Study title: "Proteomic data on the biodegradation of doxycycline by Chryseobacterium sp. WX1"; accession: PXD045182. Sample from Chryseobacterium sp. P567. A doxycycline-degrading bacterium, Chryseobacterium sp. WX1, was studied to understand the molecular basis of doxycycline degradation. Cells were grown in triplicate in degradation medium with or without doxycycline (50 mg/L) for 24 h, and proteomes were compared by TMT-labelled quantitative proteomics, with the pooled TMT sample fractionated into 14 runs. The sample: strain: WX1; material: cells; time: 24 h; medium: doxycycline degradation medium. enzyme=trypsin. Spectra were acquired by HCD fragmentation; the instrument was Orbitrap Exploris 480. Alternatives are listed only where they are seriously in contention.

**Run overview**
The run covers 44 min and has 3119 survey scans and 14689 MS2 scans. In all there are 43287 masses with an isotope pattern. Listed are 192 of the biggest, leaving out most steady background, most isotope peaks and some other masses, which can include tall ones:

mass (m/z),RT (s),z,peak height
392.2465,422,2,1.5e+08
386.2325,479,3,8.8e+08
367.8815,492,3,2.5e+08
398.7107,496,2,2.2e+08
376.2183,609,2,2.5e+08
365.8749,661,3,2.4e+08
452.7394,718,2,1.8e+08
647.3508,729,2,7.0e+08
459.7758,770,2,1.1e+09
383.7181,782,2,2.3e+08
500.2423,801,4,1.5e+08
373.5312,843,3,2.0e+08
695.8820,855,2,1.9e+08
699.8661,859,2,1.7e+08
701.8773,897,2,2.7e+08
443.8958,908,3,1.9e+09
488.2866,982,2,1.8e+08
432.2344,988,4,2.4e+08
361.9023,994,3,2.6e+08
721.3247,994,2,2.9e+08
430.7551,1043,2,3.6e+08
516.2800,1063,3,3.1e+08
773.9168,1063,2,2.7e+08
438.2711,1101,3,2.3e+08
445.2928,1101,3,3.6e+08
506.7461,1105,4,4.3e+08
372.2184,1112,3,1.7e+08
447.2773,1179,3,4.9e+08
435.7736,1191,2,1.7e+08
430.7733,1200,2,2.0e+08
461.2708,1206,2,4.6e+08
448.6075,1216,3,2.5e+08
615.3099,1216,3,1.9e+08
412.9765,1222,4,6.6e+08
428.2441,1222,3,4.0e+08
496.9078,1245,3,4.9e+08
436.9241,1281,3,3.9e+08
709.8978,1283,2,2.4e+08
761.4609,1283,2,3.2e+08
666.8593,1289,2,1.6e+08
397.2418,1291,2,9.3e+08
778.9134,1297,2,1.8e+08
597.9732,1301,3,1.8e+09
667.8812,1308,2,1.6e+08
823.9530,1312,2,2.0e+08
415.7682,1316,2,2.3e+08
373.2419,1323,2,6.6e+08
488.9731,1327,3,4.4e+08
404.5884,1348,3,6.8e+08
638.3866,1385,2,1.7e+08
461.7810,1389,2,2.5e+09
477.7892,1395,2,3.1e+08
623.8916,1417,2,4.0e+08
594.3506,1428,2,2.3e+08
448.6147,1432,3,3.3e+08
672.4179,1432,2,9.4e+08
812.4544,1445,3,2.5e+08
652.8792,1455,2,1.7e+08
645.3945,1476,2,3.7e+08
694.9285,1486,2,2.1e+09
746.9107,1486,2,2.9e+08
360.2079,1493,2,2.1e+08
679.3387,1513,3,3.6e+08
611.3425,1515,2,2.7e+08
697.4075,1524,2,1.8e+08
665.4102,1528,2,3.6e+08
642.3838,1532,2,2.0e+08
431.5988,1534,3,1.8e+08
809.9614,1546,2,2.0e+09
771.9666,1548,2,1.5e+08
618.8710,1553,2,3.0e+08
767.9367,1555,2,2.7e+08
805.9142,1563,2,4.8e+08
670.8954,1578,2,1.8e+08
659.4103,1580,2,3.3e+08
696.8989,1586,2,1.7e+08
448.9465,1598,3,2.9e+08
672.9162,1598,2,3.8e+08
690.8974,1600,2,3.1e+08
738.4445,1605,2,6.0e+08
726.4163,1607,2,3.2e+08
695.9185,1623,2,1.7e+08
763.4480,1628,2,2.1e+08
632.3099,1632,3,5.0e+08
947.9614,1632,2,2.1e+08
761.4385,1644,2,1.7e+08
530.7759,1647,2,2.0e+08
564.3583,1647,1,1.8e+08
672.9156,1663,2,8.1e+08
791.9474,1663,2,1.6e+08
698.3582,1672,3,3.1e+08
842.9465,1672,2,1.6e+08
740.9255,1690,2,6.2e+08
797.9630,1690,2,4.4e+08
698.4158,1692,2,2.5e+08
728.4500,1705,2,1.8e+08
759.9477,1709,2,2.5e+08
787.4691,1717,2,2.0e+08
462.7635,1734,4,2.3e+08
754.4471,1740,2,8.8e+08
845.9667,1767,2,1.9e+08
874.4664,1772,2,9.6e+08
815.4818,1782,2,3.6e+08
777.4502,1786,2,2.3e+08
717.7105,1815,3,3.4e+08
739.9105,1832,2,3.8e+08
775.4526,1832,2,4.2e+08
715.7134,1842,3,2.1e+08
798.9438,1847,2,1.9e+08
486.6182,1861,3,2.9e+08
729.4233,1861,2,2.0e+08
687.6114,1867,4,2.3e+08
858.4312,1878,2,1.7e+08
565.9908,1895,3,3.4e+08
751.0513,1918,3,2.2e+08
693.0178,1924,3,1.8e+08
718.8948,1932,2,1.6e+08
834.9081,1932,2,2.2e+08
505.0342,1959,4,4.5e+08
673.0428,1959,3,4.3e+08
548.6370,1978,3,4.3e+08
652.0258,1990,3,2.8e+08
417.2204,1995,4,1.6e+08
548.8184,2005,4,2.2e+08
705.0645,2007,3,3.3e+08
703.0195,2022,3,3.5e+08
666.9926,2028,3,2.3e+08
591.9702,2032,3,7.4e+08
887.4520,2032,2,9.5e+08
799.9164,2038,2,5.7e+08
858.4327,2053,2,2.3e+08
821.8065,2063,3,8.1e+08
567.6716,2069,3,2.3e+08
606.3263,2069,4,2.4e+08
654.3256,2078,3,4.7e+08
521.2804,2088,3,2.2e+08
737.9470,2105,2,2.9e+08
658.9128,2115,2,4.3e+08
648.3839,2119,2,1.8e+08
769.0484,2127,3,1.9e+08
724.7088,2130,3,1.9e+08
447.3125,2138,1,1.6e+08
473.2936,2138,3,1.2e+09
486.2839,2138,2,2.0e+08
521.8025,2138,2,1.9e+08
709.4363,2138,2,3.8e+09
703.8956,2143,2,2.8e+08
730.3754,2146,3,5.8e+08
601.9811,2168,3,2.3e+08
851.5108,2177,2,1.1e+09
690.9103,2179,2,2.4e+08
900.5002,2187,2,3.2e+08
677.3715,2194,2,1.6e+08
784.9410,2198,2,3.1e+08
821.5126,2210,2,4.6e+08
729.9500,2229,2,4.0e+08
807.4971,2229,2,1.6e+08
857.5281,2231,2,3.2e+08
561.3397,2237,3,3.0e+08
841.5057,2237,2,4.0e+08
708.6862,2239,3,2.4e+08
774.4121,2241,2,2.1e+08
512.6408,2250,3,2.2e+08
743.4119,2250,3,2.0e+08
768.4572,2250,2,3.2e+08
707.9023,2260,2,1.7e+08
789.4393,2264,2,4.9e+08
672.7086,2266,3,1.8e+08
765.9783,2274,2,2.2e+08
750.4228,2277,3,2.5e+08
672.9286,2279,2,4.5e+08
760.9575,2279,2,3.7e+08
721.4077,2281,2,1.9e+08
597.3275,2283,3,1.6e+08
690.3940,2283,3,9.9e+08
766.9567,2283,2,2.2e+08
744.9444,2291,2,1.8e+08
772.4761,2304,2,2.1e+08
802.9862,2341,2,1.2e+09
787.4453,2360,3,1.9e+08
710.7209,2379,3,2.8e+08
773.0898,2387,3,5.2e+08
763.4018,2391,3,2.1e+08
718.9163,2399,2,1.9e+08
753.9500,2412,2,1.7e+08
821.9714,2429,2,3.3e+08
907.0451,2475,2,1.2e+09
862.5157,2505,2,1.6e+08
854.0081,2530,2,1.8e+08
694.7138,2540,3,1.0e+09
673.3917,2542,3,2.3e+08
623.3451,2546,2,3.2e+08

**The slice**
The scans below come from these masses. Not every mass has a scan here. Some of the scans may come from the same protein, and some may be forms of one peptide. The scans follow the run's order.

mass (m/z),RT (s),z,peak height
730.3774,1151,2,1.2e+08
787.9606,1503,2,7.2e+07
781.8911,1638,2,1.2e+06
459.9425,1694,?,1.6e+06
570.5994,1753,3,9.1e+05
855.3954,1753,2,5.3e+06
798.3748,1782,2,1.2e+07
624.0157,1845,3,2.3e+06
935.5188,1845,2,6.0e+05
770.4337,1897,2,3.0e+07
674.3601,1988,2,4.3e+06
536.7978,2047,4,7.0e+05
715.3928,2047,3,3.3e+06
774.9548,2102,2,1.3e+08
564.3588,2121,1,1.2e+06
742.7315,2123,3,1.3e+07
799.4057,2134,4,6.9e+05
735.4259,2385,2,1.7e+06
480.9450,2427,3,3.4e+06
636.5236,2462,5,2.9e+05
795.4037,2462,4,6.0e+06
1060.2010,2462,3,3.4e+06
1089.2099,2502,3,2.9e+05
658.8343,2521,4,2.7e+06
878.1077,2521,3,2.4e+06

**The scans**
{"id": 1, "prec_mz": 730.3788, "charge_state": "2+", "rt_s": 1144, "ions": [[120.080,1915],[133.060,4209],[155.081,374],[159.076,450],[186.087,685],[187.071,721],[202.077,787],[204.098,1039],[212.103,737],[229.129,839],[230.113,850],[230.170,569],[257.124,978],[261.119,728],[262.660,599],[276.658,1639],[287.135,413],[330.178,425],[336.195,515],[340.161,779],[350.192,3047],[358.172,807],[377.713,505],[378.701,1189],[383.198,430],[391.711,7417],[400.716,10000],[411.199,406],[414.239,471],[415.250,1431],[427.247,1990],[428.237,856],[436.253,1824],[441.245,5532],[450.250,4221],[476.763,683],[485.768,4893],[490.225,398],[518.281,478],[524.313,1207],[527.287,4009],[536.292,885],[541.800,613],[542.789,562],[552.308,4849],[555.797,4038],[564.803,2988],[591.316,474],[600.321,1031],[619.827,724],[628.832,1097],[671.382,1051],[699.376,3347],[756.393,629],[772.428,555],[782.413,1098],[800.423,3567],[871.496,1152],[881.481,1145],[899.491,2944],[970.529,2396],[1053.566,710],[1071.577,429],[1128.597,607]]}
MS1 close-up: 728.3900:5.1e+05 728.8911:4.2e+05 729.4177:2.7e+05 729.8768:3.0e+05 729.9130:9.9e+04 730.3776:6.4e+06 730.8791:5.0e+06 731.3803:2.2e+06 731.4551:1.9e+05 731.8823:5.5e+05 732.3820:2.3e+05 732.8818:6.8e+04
Peptide: [+229.1629]-ANHFTVATGAGAN - 0.99
Source protein: OmpA family protein (EU348_11990, A0A411DNB2, Chryseobacterium indologenes)
Identified fragments:
120.08	immonium F
133.06	y1
159.08	int. TG
186.09	y2-H2O
187.07	y2-NH3
204.10	y2
212.10	int. ATG-H2O
230.11	int. ATG
230.17	whole tag
257.12	int. GAGA
261.12	y3
287.14	int. TGAG
415.25	b2
441.25	b6-H2O^2+
450.25	b6^2+
476.76	b7-H2O^2+
485.77	b7^2+
490.23	y6
524.31	a3
527.29	b8-H2O^2+
536.29	b8^2+
552.31	b3
555.80	b9-H2O^2+
564.80	b9^2+
591.32	b10-H2O^2+
600.32	b10^2+
619.83	b11-H2O^2+
628.83	b11^2+
671.38	a4
699.38	b4
772.43	a5
782.41	b5-H2O
800.42	b5
871.50	a6
881.48	b6-H2O
899.49	b6
970.53	b7
1053.57	b8-H2O
1071.58	b8
1128.60	b9

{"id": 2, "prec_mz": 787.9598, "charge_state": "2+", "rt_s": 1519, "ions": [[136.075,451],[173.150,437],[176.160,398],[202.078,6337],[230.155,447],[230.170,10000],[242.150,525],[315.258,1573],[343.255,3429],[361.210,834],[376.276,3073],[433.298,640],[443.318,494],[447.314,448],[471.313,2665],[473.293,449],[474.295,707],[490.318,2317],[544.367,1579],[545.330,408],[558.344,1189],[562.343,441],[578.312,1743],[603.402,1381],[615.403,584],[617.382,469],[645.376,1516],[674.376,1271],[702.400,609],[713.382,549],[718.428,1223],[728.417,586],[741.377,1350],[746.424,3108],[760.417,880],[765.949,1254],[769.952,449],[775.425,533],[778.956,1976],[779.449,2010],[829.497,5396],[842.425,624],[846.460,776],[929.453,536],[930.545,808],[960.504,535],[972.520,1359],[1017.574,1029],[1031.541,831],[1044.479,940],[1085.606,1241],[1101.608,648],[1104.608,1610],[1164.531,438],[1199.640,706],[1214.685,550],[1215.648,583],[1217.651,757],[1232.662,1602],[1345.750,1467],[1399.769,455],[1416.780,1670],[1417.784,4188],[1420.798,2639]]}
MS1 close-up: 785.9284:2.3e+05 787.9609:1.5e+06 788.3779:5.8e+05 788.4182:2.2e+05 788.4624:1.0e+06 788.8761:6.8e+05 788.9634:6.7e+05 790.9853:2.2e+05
Peptide: [+229.1629]-LQSSTPEINK[+229.1629] - 0.99
Source protein: Tetratricopeptide repeat protein (EU348_00025, A0A411DH07, Chryseobacterium indologenes)
Identified fragments:
230.17	whole tag
315.26	a1
343.26	b1
376.28	y1
443.32	a2
471.31	b2
473.29	y2-NH3
490.32	y2
558.34	b3
603.40	y3
617.38	a4
645.38	b4
718.43	a5
728.42	b5-H2O
746.42	b5
778.96	precursor-H2O^2+
779.45	precursor-NH3^2+
829.50	y5
930.55	y6
972.52	b7
1017.57	y7
1085.61	b8
1104.61	y8
1199.64	b9
1215.65	y9-NH3
1232.66	y9

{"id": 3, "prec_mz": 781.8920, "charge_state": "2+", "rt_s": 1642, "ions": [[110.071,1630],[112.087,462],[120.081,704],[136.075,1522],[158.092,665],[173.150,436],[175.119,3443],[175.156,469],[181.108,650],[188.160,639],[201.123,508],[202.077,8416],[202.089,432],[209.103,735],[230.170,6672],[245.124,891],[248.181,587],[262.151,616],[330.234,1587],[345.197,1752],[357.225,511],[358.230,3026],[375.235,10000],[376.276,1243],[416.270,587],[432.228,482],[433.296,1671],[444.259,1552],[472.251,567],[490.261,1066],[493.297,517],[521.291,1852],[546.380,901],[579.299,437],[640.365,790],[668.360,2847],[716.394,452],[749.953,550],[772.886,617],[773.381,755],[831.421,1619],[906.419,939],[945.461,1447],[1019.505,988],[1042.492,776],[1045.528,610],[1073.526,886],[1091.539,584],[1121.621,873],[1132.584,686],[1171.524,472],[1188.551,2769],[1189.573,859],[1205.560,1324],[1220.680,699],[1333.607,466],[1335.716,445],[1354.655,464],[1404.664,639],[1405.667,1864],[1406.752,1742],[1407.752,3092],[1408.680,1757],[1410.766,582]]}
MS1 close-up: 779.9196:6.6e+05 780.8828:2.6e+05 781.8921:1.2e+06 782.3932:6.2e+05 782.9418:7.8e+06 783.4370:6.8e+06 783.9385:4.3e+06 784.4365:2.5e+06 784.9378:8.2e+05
Peptide: [+229.1629]-QYFYNQN[+0.9840]LSR - 0.99
Source protein: a variant or close relative of Tetratricopeptide repeat protein (EU348_00025, A0A411DH07, Chryseobacterium indologenes)
Identified fragments:
112.09	immonium R-NH3
120.08	immonium F
136.08	immonium Y
158.09	y1-NH3
175.12	y1
201.12	int. LS
230.17	whole tag
245.12	y2-NH3
262.15	y2
330.23	a1
357.23	y3-H2O
358.23	b1
375.24	y3
472.25	y4-H2O
490.26	y4
493.30	a2
521.29	b2
640.37	a3
668.36	b3
772.89	precursor-H2O^2+
773.38	precursor-NH3^2+
831.42	b4
945.46	b5
1042.49	y8
1045.53	a6
1073.53	b6
1171.52	b7-NH3
1188.55	b7
1205.56	y9

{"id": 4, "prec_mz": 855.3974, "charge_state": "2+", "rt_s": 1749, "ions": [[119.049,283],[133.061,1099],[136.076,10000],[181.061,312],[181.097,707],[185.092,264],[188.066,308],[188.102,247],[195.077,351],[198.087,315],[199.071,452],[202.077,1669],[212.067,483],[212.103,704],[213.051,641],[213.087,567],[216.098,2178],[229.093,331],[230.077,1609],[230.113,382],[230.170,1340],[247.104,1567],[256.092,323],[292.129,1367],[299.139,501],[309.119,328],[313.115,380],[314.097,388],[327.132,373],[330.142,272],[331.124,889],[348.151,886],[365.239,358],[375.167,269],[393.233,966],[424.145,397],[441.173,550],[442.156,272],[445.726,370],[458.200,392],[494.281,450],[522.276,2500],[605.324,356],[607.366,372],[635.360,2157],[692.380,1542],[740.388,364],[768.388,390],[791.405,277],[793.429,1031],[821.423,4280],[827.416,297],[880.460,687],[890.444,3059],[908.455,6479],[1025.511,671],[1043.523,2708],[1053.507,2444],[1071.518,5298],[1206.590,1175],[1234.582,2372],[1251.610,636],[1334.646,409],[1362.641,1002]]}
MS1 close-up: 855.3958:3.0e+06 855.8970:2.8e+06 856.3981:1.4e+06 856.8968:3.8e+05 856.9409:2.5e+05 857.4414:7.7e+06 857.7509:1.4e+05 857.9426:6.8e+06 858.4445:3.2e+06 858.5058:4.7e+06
Peptide: [+229.1629]-YELGESYYQTNN - 0.99
Source protein: Tetratricopeptide repeat protein (EU348_00025, A0A411DH07, Chryseobacterium indologenes)
Identified fragments:
133.06	y1
136.08	immonium Y
188.10	int. TN-CO
198.09	int. TN-H2O
212.10	int. QT-H2O
216.10	int. TN
229.09	y2-H2O
230.08	y2-NH3
230.11	int. QT
230.17	whole tag
247.10	y2
292.13	int. YQ
299.14	int. YY-CO
327.13	int. YY
330.14	y3-H2O
331.12	y3-NH3
348.15	y3
365.24	a1
393.23	b1
458.20	y4-H2O
494.28	a2
522.28	b2
607.37	a3
635.36	b3
692.38	b4
793.43	a5
821.42	b5
880.46	a6
890.44	b6-H2O
908.46	b6
1043.52	a7
1053.51	b7-H2O
1071.52	b7
1206.59	a8
1234.58	b8
1334.65	a9
1362.64	b9

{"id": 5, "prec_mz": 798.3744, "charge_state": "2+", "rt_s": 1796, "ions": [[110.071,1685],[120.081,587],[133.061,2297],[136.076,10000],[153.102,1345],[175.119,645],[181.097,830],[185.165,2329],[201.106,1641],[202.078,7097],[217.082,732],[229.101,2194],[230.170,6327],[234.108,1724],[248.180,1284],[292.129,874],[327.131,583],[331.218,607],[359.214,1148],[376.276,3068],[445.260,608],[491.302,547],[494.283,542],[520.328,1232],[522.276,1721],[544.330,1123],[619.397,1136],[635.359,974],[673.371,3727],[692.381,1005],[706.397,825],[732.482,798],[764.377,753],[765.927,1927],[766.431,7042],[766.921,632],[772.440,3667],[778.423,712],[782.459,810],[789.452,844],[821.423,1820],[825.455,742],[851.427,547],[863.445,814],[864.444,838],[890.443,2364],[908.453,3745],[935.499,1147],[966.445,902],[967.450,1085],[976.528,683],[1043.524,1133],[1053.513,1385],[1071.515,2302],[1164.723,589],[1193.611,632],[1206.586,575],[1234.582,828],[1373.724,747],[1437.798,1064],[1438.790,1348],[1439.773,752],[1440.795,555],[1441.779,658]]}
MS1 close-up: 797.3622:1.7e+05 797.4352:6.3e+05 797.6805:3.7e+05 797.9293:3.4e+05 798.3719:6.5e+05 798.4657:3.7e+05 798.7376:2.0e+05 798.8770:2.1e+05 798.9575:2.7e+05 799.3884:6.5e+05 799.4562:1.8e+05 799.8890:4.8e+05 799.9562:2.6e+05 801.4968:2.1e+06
Relative to scan 4, the neutral mass is about 114.05 Da lighter. Shared peaks include that scan's b2, b3, b4, b5, b6, b7, b8 and y1. Shifted by that mass: that scan's y3 to 234.11 (y2 here).
Peptide: [+229.1629]-YELGESYYQTN - 0.99
Source protein: Tetratricopeptide repeat protein (EU348_00025, A0A411DH07, Chryseobacterium indologenes)
Identified fragments:
133.06	y1
136.08	immonium Y
217.08	y2-NH3
230.17	whole tag
234.11	y2
494.28	a2
522.28	b2
635.36	b3
692.38	b4
821.42	b5
890.44	b6-H2O
908.45	b6
1043.52	a7
1053.51	b7-H2O
1071.52	b7
1206.59	a8
1234.58	b8

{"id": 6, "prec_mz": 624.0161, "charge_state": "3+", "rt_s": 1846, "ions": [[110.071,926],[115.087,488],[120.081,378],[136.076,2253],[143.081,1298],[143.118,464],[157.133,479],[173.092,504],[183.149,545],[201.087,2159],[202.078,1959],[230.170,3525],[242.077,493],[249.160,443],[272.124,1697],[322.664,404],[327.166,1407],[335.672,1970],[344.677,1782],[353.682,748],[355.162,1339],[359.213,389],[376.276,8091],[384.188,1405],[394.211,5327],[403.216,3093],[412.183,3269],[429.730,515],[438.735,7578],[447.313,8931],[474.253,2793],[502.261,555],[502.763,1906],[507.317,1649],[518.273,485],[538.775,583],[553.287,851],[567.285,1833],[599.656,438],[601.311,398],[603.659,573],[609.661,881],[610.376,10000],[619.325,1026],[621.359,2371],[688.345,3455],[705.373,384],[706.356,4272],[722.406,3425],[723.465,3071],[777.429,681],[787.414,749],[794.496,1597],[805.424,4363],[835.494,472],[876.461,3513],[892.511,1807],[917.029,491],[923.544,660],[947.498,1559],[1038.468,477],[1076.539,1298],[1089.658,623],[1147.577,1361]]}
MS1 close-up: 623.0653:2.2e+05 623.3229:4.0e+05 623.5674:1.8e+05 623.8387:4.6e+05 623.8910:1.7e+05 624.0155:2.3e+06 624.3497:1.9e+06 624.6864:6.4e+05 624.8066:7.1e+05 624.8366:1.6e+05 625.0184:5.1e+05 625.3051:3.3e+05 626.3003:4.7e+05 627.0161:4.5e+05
Peptide: [+229.1629]-SSNTSVAAEALYAK[+229.1629] - 0.99
Source protein: Tetratricopeptide repeat protein (EU348_00025, A0A411DH07, Chryseobacterium indologenes)
Identified fragments:
115.09	int. AA-CO
136.08	immonium Y
143.08	int. AA
173.09	int. AE-CO
201.09	int. AE
230.17	whole tag
272.12	int. AAE
376.28	y1
447.31	y2
518.27	b3
601.31	b4-H2O
610.38	y3
619.33	b4
688.35	b5-H2O
706.36	b5
723.47	y4
777.43	y13^2+
787.41	b6-H2O
794.50	y5
805.42	b6
876.46	b7
923.54	y6
947.50	b8
1076.54	b9
1147.58	b10

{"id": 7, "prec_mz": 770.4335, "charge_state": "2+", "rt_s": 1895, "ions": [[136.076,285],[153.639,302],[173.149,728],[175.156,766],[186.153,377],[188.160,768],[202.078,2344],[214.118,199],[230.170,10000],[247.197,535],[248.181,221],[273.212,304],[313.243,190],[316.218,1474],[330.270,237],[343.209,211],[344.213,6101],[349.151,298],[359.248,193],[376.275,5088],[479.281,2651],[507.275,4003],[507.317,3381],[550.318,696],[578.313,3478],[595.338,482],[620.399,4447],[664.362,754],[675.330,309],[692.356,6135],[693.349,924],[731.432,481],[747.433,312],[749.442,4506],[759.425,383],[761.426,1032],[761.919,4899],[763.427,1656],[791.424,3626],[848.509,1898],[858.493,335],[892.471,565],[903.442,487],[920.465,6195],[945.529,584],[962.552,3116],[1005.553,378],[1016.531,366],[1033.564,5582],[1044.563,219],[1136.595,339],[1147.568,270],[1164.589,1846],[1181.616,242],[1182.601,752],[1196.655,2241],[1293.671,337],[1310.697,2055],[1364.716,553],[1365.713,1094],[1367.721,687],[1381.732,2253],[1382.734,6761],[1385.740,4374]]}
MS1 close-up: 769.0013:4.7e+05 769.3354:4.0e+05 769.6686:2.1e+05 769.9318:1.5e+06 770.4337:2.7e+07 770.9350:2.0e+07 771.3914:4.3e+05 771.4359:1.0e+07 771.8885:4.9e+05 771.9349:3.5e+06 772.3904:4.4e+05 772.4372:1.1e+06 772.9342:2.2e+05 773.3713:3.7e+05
Peptide: [+229.1629]-NYANVELMK[+229.1629] - 0.99
Source protein: Tetratricopeptide repeat protein (EU348_00025, A0A411DH07, Chryseobacterium indologenes)
Identified fragments:
136.08	immonium Y
214.12	int. NV
230.17	whole tag
316.22	a1
344.21	b1
349.15	int. YAN
359.25	y1-NH3
376.28	y1
479.28	a2
507.28	b2
507.32	y2
550.32	a3
578.31	b3
620.40	y3
664.36	a4
675.33	b4-NH3
692.36	b4
731.43	y4-H2O
749.44	y4
761.43	precursor-H2O^2+
761.92	precursor-NH3^2+
763.43	a5
791.42	b5
848.51	y5
892.47	a6
903.44	b6-NH3
920.47	b6
945.53	y6-NH3
962.55	y6
1016.53	b7-NH3
1136.60	a8
1147.57	b8-NH3
1164.59	b8
1196.66	y8

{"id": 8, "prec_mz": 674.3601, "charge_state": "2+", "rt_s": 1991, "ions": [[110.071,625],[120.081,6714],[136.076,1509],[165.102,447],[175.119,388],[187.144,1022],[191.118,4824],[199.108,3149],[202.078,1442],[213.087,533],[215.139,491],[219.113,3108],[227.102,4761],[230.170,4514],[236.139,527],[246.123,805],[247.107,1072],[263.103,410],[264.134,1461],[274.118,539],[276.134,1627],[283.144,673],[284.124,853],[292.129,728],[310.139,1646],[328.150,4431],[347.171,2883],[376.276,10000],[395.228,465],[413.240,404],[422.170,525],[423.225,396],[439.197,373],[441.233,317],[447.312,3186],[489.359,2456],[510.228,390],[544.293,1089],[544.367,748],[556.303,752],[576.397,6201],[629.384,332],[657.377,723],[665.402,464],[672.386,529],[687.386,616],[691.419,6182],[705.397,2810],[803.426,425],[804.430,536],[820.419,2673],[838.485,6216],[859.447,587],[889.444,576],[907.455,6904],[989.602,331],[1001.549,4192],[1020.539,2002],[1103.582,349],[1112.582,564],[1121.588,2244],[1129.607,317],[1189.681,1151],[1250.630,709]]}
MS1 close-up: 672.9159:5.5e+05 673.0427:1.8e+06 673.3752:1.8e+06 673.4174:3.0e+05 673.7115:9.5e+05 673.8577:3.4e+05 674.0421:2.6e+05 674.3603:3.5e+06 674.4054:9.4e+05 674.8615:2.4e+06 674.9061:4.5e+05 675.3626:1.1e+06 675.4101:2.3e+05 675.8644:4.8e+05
Peptide: AFQYFDSIK[+229.1629] - 0.99
Source protein: Tetratricopeptide repeat protein (EU348_00025, A0A411DH07, Chryseobacterium indologenes)
Identified fragments:
120.08	immonium F
136.08	immonium Y
191.12	a2
219.11	b2
230.17	whole tag
263.10	int. FD
264.13	int. QY-CO
276.13	int. FQ
292.13	int. QY
347.17	b3
376.28	y1
439.20	int. FQY
489.36	y2
556.30	y7-H2O^2+
576.40	y3
691.42	y4
838.49	y5
1001.55	y6
1112.58	y7-NH3
1129.61	y7

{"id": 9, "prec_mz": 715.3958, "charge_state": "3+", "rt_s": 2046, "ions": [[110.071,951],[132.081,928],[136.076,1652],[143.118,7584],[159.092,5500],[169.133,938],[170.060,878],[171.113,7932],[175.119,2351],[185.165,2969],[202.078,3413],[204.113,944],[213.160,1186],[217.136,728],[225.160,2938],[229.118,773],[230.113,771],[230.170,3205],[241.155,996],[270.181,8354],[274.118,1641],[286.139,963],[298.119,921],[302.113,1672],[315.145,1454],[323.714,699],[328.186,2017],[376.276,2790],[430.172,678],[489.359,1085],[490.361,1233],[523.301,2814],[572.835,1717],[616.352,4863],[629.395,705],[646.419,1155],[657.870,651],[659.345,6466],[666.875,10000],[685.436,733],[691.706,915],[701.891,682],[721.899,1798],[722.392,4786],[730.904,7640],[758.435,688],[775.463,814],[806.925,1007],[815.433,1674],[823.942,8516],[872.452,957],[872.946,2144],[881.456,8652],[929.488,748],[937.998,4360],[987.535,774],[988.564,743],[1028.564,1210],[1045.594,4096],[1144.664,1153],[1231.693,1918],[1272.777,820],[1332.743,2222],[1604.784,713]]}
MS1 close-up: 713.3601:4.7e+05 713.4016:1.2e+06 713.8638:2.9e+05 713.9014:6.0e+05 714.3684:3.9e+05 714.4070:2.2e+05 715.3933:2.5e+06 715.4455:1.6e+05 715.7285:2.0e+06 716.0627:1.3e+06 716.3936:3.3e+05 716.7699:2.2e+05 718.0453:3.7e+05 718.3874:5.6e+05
Peptide: GLVIDWQTSVGNVENK[+229.1629]R - 0.99
Source protein: OmpA family protein (EU348_11990, A0A411DNB2, Chryseobacterium indologenes)
Identified fragments:
143.12	a2
159.09	immonium W
171.11	b2
175.12	y1
185.17	int. LV-CO
213.16	int. LV
229.12	int. ID
230.11	int. QT
230.17	whole tag
270.18	b3
274.12	int. DW-CO
302.11	int. DW
315.15	int. WQ
323.71	y3^2+
328.19	int. VID
430.17	int. DWQ
523.30	y7^2+
572.84	y8^2+
616.35	y9^2+
629.40	y3-NH3
646.42	y3
657.87	y10-H2O^2+
666.88	y10^2+
721.90	y11-H2O^2+
722.39	y11-NH3^2+
730.90	y11^2+
758.44	y4-NH3
775.46	y4
815.43	y12-NH3^2+
823.94	y12^2+
872.45	y13-H2O^2+
872.95	y13-NH3^2+
881.46	y13^2+
929.49	y14-NH3^2+
938.00	y14^2+
987.54	y15^2+
988.56	y6
1028.56	y7-NH3
1045.59	y7
1144.66	y8
1231.69	y9
1332.74	y10

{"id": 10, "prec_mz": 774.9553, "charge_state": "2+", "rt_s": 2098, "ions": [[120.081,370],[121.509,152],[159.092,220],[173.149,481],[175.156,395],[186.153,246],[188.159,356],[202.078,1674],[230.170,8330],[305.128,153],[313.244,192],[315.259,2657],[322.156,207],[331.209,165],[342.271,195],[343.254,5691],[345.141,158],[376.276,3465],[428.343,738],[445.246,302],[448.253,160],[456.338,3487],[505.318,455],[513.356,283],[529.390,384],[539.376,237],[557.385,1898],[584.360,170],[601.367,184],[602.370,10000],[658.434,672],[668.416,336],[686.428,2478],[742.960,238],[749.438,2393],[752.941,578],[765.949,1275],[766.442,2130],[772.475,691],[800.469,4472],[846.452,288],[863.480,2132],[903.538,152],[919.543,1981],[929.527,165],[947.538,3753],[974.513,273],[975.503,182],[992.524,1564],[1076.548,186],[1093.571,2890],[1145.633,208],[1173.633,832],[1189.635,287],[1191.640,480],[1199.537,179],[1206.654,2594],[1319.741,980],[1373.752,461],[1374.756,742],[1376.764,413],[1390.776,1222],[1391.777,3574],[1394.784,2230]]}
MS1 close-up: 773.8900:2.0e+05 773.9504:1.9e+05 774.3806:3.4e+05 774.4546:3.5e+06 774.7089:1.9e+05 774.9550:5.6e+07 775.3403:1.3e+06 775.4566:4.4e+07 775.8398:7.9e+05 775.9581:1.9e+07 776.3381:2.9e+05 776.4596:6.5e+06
Peptide: [+229.1629]-LLTENFPEK[+229.1629] - 0.99
Source protein: Tetratricopeptide repeat protein (EU348_00025, A0A411DH07, Chryseobacterium indologenes)
Identified fragments:
120.08	immonium F
230.17	whole tag
315.26	a1
343.25	b1
345.14	int. TEN
376.28	y1
428.34	a2
456.34	b2
505.32	y2
529.39	a3
539.38	b3-H2O
557.39	b3
584.36	y3-H2O
602.37	y3
658.43	a4
668.42	b4-H2O
686.43	b4
749.44	y4
765.95	precursor-H2O^2+
766.44	precursor-NH3^2+
772.48	a5
800.47	b5
846.45	y5-NH3
863.48	y5
919.54	a6
929.53	b6-H2O
947.54	b6
974.51	y6-H2O
975.50	y6-NH3
992.52	y6
1076.55	y7-NH3
1093.57	y7
1145.63	a8
1173.63	b8
1189.64	y8-NH3
1206.65	y8

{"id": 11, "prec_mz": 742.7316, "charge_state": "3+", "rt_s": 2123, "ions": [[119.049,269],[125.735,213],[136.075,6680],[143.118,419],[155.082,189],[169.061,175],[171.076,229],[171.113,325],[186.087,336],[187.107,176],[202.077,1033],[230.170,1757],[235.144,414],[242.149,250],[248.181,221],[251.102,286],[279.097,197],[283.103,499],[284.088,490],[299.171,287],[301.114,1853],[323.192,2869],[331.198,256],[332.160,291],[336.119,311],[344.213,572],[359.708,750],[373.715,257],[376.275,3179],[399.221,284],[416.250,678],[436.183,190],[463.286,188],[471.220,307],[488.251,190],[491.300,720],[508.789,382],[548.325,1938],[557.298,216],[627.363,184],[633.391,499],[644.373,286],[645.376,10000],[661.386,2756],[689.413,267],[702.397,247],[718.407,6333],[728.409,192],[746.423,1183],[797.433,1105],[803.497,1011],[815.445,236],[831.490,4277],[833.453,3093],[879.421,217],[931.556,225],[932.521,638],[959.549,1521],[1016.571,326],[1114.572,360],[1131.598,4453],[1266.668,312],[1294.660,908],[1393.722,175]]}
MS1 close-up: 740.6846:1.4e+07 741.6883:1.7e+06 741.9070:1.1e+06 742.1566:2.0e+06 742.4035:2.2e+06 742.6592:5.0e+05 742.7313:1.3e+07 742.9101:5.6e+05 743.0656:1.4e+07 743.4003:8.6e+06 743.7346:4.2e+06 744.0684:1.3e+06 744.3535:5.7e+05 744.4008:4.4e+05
Peptide: [+229.1629]-NFGLGIQGDYVSTPGDK[+229.1629] - 0.99
Source protein: a variant or close relative of OmpA family protein (EU348_11990, A0A411DNB2, Chryseobacterium indologenes)
Identified fragments:
136.08	immonium Y
143.12	int. GL-CO
155.08	int. PG
171.11	int. GL
186.09	int. QG
187.11	int. VS
230.17	whole tag
242.15	int. IQ
251.10	int. DY-CO
279.10	int. DY
299.17	int. GIQ
301.11	int. QGD
323.19	y4^2+
336.12	int. GDY
344.21	b1
373.72	y5^2+
376.28	y1
463.29	a2
491.30	y2
548.33	y3
627.36	y4-H2O
633.39	a4
645.38	y4
661.39	b4
718.41	b5
728.41	y5-H2O
746.42	y5
803.50	a6
815.45	y6-H2O
831.49	b6
833.45	y6
931.56	a7
932.52	y7
959.55	b7
1016.57	b8
1114.57	b9-NH3
1131.60	b9
1266.67	a10
1294.66	b10
1393.72	b11

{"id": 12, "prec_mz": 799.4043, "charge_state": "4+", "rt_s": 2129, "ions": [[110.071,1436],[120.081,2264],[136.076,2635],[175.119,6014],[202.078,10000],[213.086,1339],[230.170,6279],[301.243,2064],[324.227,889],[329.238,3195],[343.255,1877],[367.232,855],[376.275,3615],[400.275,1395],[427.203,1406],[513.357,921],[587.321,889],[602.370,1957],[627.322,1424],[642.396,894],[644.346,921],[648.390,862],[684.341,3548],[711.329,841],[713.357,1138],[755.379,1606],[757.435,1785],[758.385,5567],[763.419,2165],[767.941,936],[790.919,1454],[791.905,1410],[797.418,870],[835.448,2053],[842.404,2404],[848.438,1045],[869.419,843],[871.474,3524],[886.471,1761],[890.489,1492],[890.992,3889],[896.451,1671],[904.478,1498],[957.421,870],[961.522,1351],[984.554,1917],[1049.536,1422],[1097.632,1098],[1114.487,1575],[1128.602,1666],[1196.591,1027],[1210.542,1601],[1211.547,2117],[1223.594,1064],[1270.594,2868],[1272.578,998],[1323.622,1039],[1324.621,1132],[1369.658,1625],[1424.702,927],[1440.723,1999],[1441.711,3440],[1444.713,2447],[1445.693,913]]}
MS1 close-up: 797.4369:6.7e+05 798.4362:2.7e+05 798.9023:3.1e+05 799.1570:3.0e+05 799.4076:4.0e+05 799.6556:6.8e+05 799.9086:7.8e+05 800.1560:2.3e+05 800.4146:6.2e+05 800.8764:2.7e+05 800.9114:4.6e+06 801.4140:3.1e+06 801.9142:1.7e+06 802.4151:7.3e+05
Peptide: [+229.1629]-IDEGNILLQQEM[+15.9949]EILPDENAGSLHDR - 0.99
Source protein: Methionyl-tRNA formyltransferase (fmt, A0A411DK59, Chryseobacterium indologenes)
Identified fragments:
110.07	immonium H
175.12	y1
230.17	whole tag
324.23	int. ILP
343.26	b1
427.20	y3
587.32	b3
627.32	y5
644.35	b4
684.34	y6
755.38	y7
758.39	b5
869.42	y8
871.47	b6
984.55	b7
1097.63	b8
1210.54	y11
1211.55	y11 isotope
1323.62	y12
1324.62	y12 isotope
1444.71	b24-NH3^2+

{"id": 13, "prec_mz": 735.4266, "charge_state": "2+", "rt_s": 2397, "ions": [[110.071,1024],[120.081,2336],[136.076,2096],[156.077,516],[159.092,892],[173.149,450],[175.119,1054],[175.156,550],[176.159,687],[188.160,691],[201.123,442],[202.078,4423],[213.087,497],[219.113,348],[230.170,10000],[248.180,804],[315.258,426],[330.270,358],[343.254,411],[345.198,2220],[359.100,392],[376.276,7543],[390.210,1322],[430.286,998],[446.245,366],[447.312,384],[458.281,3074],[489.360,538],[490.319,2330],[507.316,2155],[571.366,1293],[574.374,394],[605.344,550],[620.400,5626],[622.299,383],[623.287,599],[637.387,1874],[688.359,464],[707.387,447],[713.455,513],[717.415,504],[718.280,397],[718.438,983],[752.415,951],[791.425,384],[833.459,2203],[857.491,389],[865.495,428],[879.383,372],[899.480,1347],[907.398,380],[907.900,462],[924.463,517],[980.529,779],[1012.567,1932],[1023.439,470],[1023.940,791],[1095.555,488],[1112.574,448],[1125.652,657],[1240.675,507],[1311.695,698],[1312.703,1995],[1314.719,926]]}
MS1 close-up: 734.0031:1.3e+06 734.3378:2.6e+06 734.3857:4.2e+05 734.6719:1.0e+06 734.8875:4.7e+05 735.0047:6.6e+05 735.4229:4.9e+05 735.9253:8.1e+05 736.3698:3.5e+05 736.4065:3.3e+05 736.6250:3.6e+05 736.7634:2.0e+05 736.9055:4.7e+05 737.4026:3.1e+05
Peptide: [+229.1629]-DILFDFNK[+229.1629] - 0.95
Source protein: OmpA family protein (EU348_11990, A0A411DNB2, Chryseobacterium indologenes)
Identified fragments:
120.08	immonium F
230.17	whole tag
345.20	b1
376.28	y1
430.29	a2
458.28	b2
490.32	y2
571.37	b3
637.39	y3
718.44	b4
752.42	y4
833.46	b5
899.48	y5
980.53	b6
1012.57	y6
1125.65	y7

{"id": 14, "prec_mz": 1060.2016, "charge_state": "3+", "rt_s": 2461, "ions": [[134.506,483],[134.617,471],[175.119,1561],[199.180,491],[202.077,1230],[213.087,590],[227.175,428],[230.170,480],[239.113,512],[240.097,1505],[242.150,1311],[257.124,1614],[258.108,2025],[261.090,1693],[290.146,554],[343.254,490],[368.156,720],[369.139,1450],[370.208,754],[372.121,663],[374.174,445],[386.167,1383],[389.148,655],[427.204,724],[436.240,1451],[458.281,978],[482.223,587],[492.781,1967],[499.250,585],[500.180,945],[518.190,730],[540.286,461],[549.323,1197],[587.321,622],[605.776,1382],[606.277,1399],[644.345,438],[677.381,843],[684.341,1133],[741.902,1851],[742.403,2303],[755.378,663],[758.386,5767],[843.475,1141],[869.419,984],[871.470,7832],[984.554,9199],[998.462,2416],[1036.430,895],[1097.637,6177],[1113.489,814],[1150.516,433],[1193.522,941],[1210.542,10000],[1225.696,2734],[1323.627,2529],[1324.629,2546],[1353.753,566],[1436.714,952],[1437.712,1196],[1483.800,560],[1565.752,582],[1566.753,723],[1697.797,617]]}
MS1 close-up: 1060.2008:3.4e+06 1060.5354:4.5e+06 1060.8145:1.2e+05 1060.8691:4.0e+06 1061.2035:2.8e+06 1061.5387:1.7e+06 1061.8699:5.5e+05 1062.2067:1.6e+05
Compared with scan 12, this peptide measures about 16.01 Da lighter. Shared peaks include scan 12's b8, y1, y3, y6, y7, y8, y11 and y12.
Peptide: [+229.1629]-IDEGNILLQQEMEILPDENAGSLHDR - 0.99
Source protein: Methionyl-tRNA formyltransferase (fmt, A0A411DK59, Chryseobacterium indologenes)
Identified fragments:
175.12	y1
199.18	int. IL-CO
213.09	int. PD
227.18	int. IL
230.17	whole tag
240.10	int. QE-H2O
242.15	int. LQ
257.12	int. QQ
258.11	int. QE
261.09	int. EM
290.15	y2
343.25	b1
368.16	int. QQE-H2O
370.21	int. LQQ
374.17	int. MEI
386.17	int. QQE
389.15	int. QEM
427.20	y3
458.28	b2
499.25	int. LQQE
518.19	int. QEME
540.29	y4
587.32	b3
605.78	y11^2+
606.28	y11^2+ isotope
644.35	b4
684.34	y6
755.38	y7
758.39	b5
843.48	a6
869.42	y8
871.47	b6
984.55	b7
998.46	y9
1097.64	b8
1113.49	y10
1193.52	y11-NH3
1210.54	y11
1225.70	b9
1323.63	y12
1324.63	y12 isotope
1353.75	b10
1436.71	y13
1437.71	y13 isotope
1565.75	y14
1566.75	y14 isotope

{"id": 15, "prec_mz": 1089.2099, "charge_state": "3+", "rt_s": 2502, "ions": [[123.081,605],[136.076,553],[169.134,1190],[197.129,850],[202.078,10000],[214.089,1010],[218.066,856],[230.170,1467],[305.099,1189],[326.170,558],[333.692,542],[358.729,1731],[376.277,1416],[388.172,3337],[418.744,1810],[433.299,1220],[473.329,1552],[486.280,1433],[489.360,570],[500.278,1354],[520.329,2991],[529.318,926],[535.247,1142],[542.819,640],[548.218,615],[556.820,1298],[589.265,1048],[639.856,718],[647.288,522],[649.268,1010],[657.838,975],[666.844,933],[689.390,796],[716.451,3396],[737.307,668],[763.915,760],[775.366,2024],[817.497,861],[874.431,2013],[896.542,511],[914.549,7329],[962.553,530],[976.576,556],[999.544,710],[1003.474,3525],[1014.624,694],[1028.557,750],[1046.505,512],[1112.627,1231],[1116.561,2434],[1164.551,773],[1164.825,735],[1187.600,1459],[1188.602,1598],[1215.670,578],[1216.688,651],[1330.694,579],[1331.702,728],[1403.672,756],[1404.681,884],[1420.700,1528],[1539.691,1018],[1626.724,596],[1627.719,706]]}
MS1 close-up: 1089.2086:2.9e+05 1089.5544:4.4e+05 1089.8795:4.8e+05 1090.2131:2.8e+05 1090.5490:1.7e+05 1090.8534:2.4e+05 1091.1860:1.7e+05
Peptide: [+229.1629]-LADHIGYLPSVMISPYDSNLISDSGESR - 0.90
Source protein: DNA replication and repair protein RecF (recF, A0A411DIH0, Chryseobacterium indologenes)
Identified fragments:
136.08	immonium Y
230.17	whole tag
333.69	b4^2+
418.74	b6^2+
500.28	b7^2+
529.32	b3
535.25	y5
556.82	b8^2+
639.86	b10-H2O^2+
689.39	b11-H2O^2+
737.31	y7
763.92	b12^2+
999.54	b7
1112.63	b8
1164.55	y11
1539.69	y14
1626.72	y15
1627.72	y15 isotope

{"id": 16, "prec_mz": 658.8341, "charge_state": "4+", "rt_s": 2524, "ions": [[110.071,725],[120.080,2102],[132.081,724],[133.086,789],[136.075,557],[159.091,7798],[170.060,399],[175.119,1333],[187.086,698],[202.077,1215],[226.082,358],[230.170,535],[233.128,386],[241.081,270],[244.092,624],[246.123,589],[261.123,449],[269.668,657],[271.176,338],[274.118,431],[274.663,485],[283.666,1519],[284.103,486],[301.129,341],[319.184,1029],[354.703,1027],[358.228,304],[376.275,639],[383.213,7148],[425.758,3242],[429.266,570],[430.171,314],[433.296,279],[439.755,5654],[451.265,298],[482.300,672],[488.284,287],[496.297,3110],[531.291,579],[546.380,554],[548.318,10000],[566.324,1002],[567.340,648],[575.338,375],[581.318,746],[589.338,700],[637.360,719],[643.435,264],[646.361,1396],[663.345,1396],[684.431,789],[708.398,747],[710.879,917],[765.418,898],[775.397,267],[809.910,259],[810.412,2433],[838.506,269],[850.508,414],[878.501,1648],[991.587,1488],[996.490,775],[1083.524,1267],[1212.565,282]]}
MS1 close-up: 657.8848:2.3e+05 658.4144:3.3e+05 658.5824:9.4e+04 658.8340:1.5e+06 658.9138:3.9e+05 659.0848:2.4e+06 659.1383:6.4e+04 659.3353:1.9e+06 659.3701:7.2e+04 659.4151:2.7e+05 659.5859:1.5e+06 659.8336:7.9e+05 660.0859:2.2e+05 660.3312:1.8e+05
Peptide: [+229.1629]-QAHAAGLLWNEESWFDPYLR - 0.99
Source protein: OmpA family protein (EU348_11990, A0A411DNB2, Chryseobacterium indologenes)
Identified fragments:
110.07	immonium H
120.08	immonium F
136.08	immonium Y
159.09	immonium W
175.12	y1
226.08	int. NE-H2O
230.17	whole tag
233.13	int. PY-CO
244.09	int. NE
246.12	int. SW-CO
261.12	int. PY
271.18	y2-NH3
274.12	int. SW
274.66	y4^2+
283.67	b3^2+
301.13	int. WN
319.18	b4^2+
354.70	b5^2+
358.23	b1
383.21	b6^2+
429.27	b2
430.17	int. WNE
439.76	b7^2+
451.27	y3
496.30	b8^2+
531.29	y4-NH3
548.32	y4
566.32	b3
589.34	b9^2+
637.36	b4
646.36	b10^2+
663.35	y5
708.40	b5
710.88	b11^2+
765.42	b6
775.40	b12^2+
809.91	b13-H2O^2+
810.41	y6
850.51	a7
878.50	b7
991.59	b8
996.49	y7
1083.52	y8
1212.57	y9

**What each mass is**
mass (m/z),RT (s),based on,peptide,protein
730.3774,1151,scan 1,[+229.1629]-ANHFTVATGAGAN,OmpA family protein (A0A411DNB2)
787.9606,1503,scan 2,[+229.1629]-LQSSTPEINK[+229.1629],Tetratricopeptide repeat protein (A0A411DH07)
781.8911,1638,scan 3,[+229.1629]-QYFYNQN[+0.9840]LSR,a variant or close relative of Tetratricopeptide repeat protein (A0A411DH07)
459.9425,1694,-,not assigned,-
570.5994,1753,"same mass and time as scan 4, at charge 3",[+229.1629]-YELGESYYQTNN,Tetratricopeptide repeat protein (A0A411DH07)
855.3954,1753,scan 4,[+229.1629]-YELGESYYQTNN,Tetratricopeptide repeat protein (A0A411DH07)
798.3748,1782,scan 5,[+229.1629]-YELGESYYQTN,Tetratricopeptide repeat protein (A0A411DH07)
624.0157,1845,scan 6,[+229.1629]-SSNTSVAAEALYAK[+229.1629],Tetratricopeptide repeat protein (A0A411DH07)
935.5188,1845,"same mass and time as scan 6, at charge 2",[+229.1629]-SSNTSVAAEALYAK[+229.1629],Tetratricopeptide repeat protein (A0A411DH07)
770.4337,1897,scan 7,[+229.1629]-NYANVELMK[+229.1629],Tetratricopeptide repeat protein (A0A411DH07)
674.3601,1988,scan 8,AFQYFDSIK[+229.1629],Tetratricopeptide repeat protein (A0A411DH07)
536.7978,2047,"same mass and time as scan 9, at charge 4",GLVIDWQTSVGNVENK[+229.1629]R,OmpA family protein (A0A411DNB2)
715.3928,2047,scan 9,GLVIDWQTSVGNVENK[+229.1629]R,OmpA family protein (A0A411DNB2)
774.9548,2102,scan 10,[+229.1629]-LLTENFPEK[+229.1629],Tetratricopeptide repeat protein (A0A411DH07)
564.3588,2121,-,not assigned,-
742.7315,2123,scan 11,[+229.1629]-NFGLGIQGDYVSTPGDK[+229.1629],a variant or close relative of OmpA family protein (A0A411DNB2)
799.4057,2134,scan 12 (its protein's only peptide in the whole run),[+229.1629]-IDEGNILLQQEM[+15.9949]EILPDENAGSLHDR,fmt (rests on one peptide)
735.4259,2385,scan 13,[+229.1629]-DILFDFNK[+229.1629],OmpA family protein (A0A411DNB2)
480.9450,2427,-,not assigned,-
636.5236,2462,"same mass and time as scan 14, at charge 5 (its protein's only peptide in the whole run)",[+229.1629]-IDEGNILLQQEMEILPDENAGSLHDR,fmt (rests on one peptide)
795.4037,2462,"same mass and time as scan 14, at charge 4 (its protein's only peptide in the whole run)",[+229.1629]-IDEGNILLQQEMEILPDENAGSLHDR,fmt (rests on one peptide)
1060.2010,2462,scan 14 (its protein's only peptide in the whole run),[+229.1629]-IDEGNILLQQEMEILPDENAGSLHDR,fmt (rests on one peptide)
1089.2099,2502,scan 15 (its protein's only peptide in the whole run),[+229.1629]-LADHIGYLPSVMISPYDSNLISDSGESR,recF (rests on one peptide)
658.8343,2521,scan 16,[+229.1629]-QAHAAGLLWNEESWFDPYLR,OmpA family protein (A0A411DNB2)
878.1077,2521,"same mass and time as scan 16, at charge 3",[+229.1629]-QAHAAGLLWNEESWFDPYLR,OmpA family protein (A0A411DNB2)

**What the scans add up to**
- Scans 1, 9, 11, 13 and 16: 5 peptides of OmpA family protein (EU348_11990, A0A411DNB2, Chryseobacterium indologenes) or of its close relatives.
- Scans 2, 3, 4, 5, 6, 7, 8 and 10: 8 peptides of Tetratricopeptide repeat protein (EU348_00025, A0A411DH07, Chryseobacterium indologenes) or of its close relatives.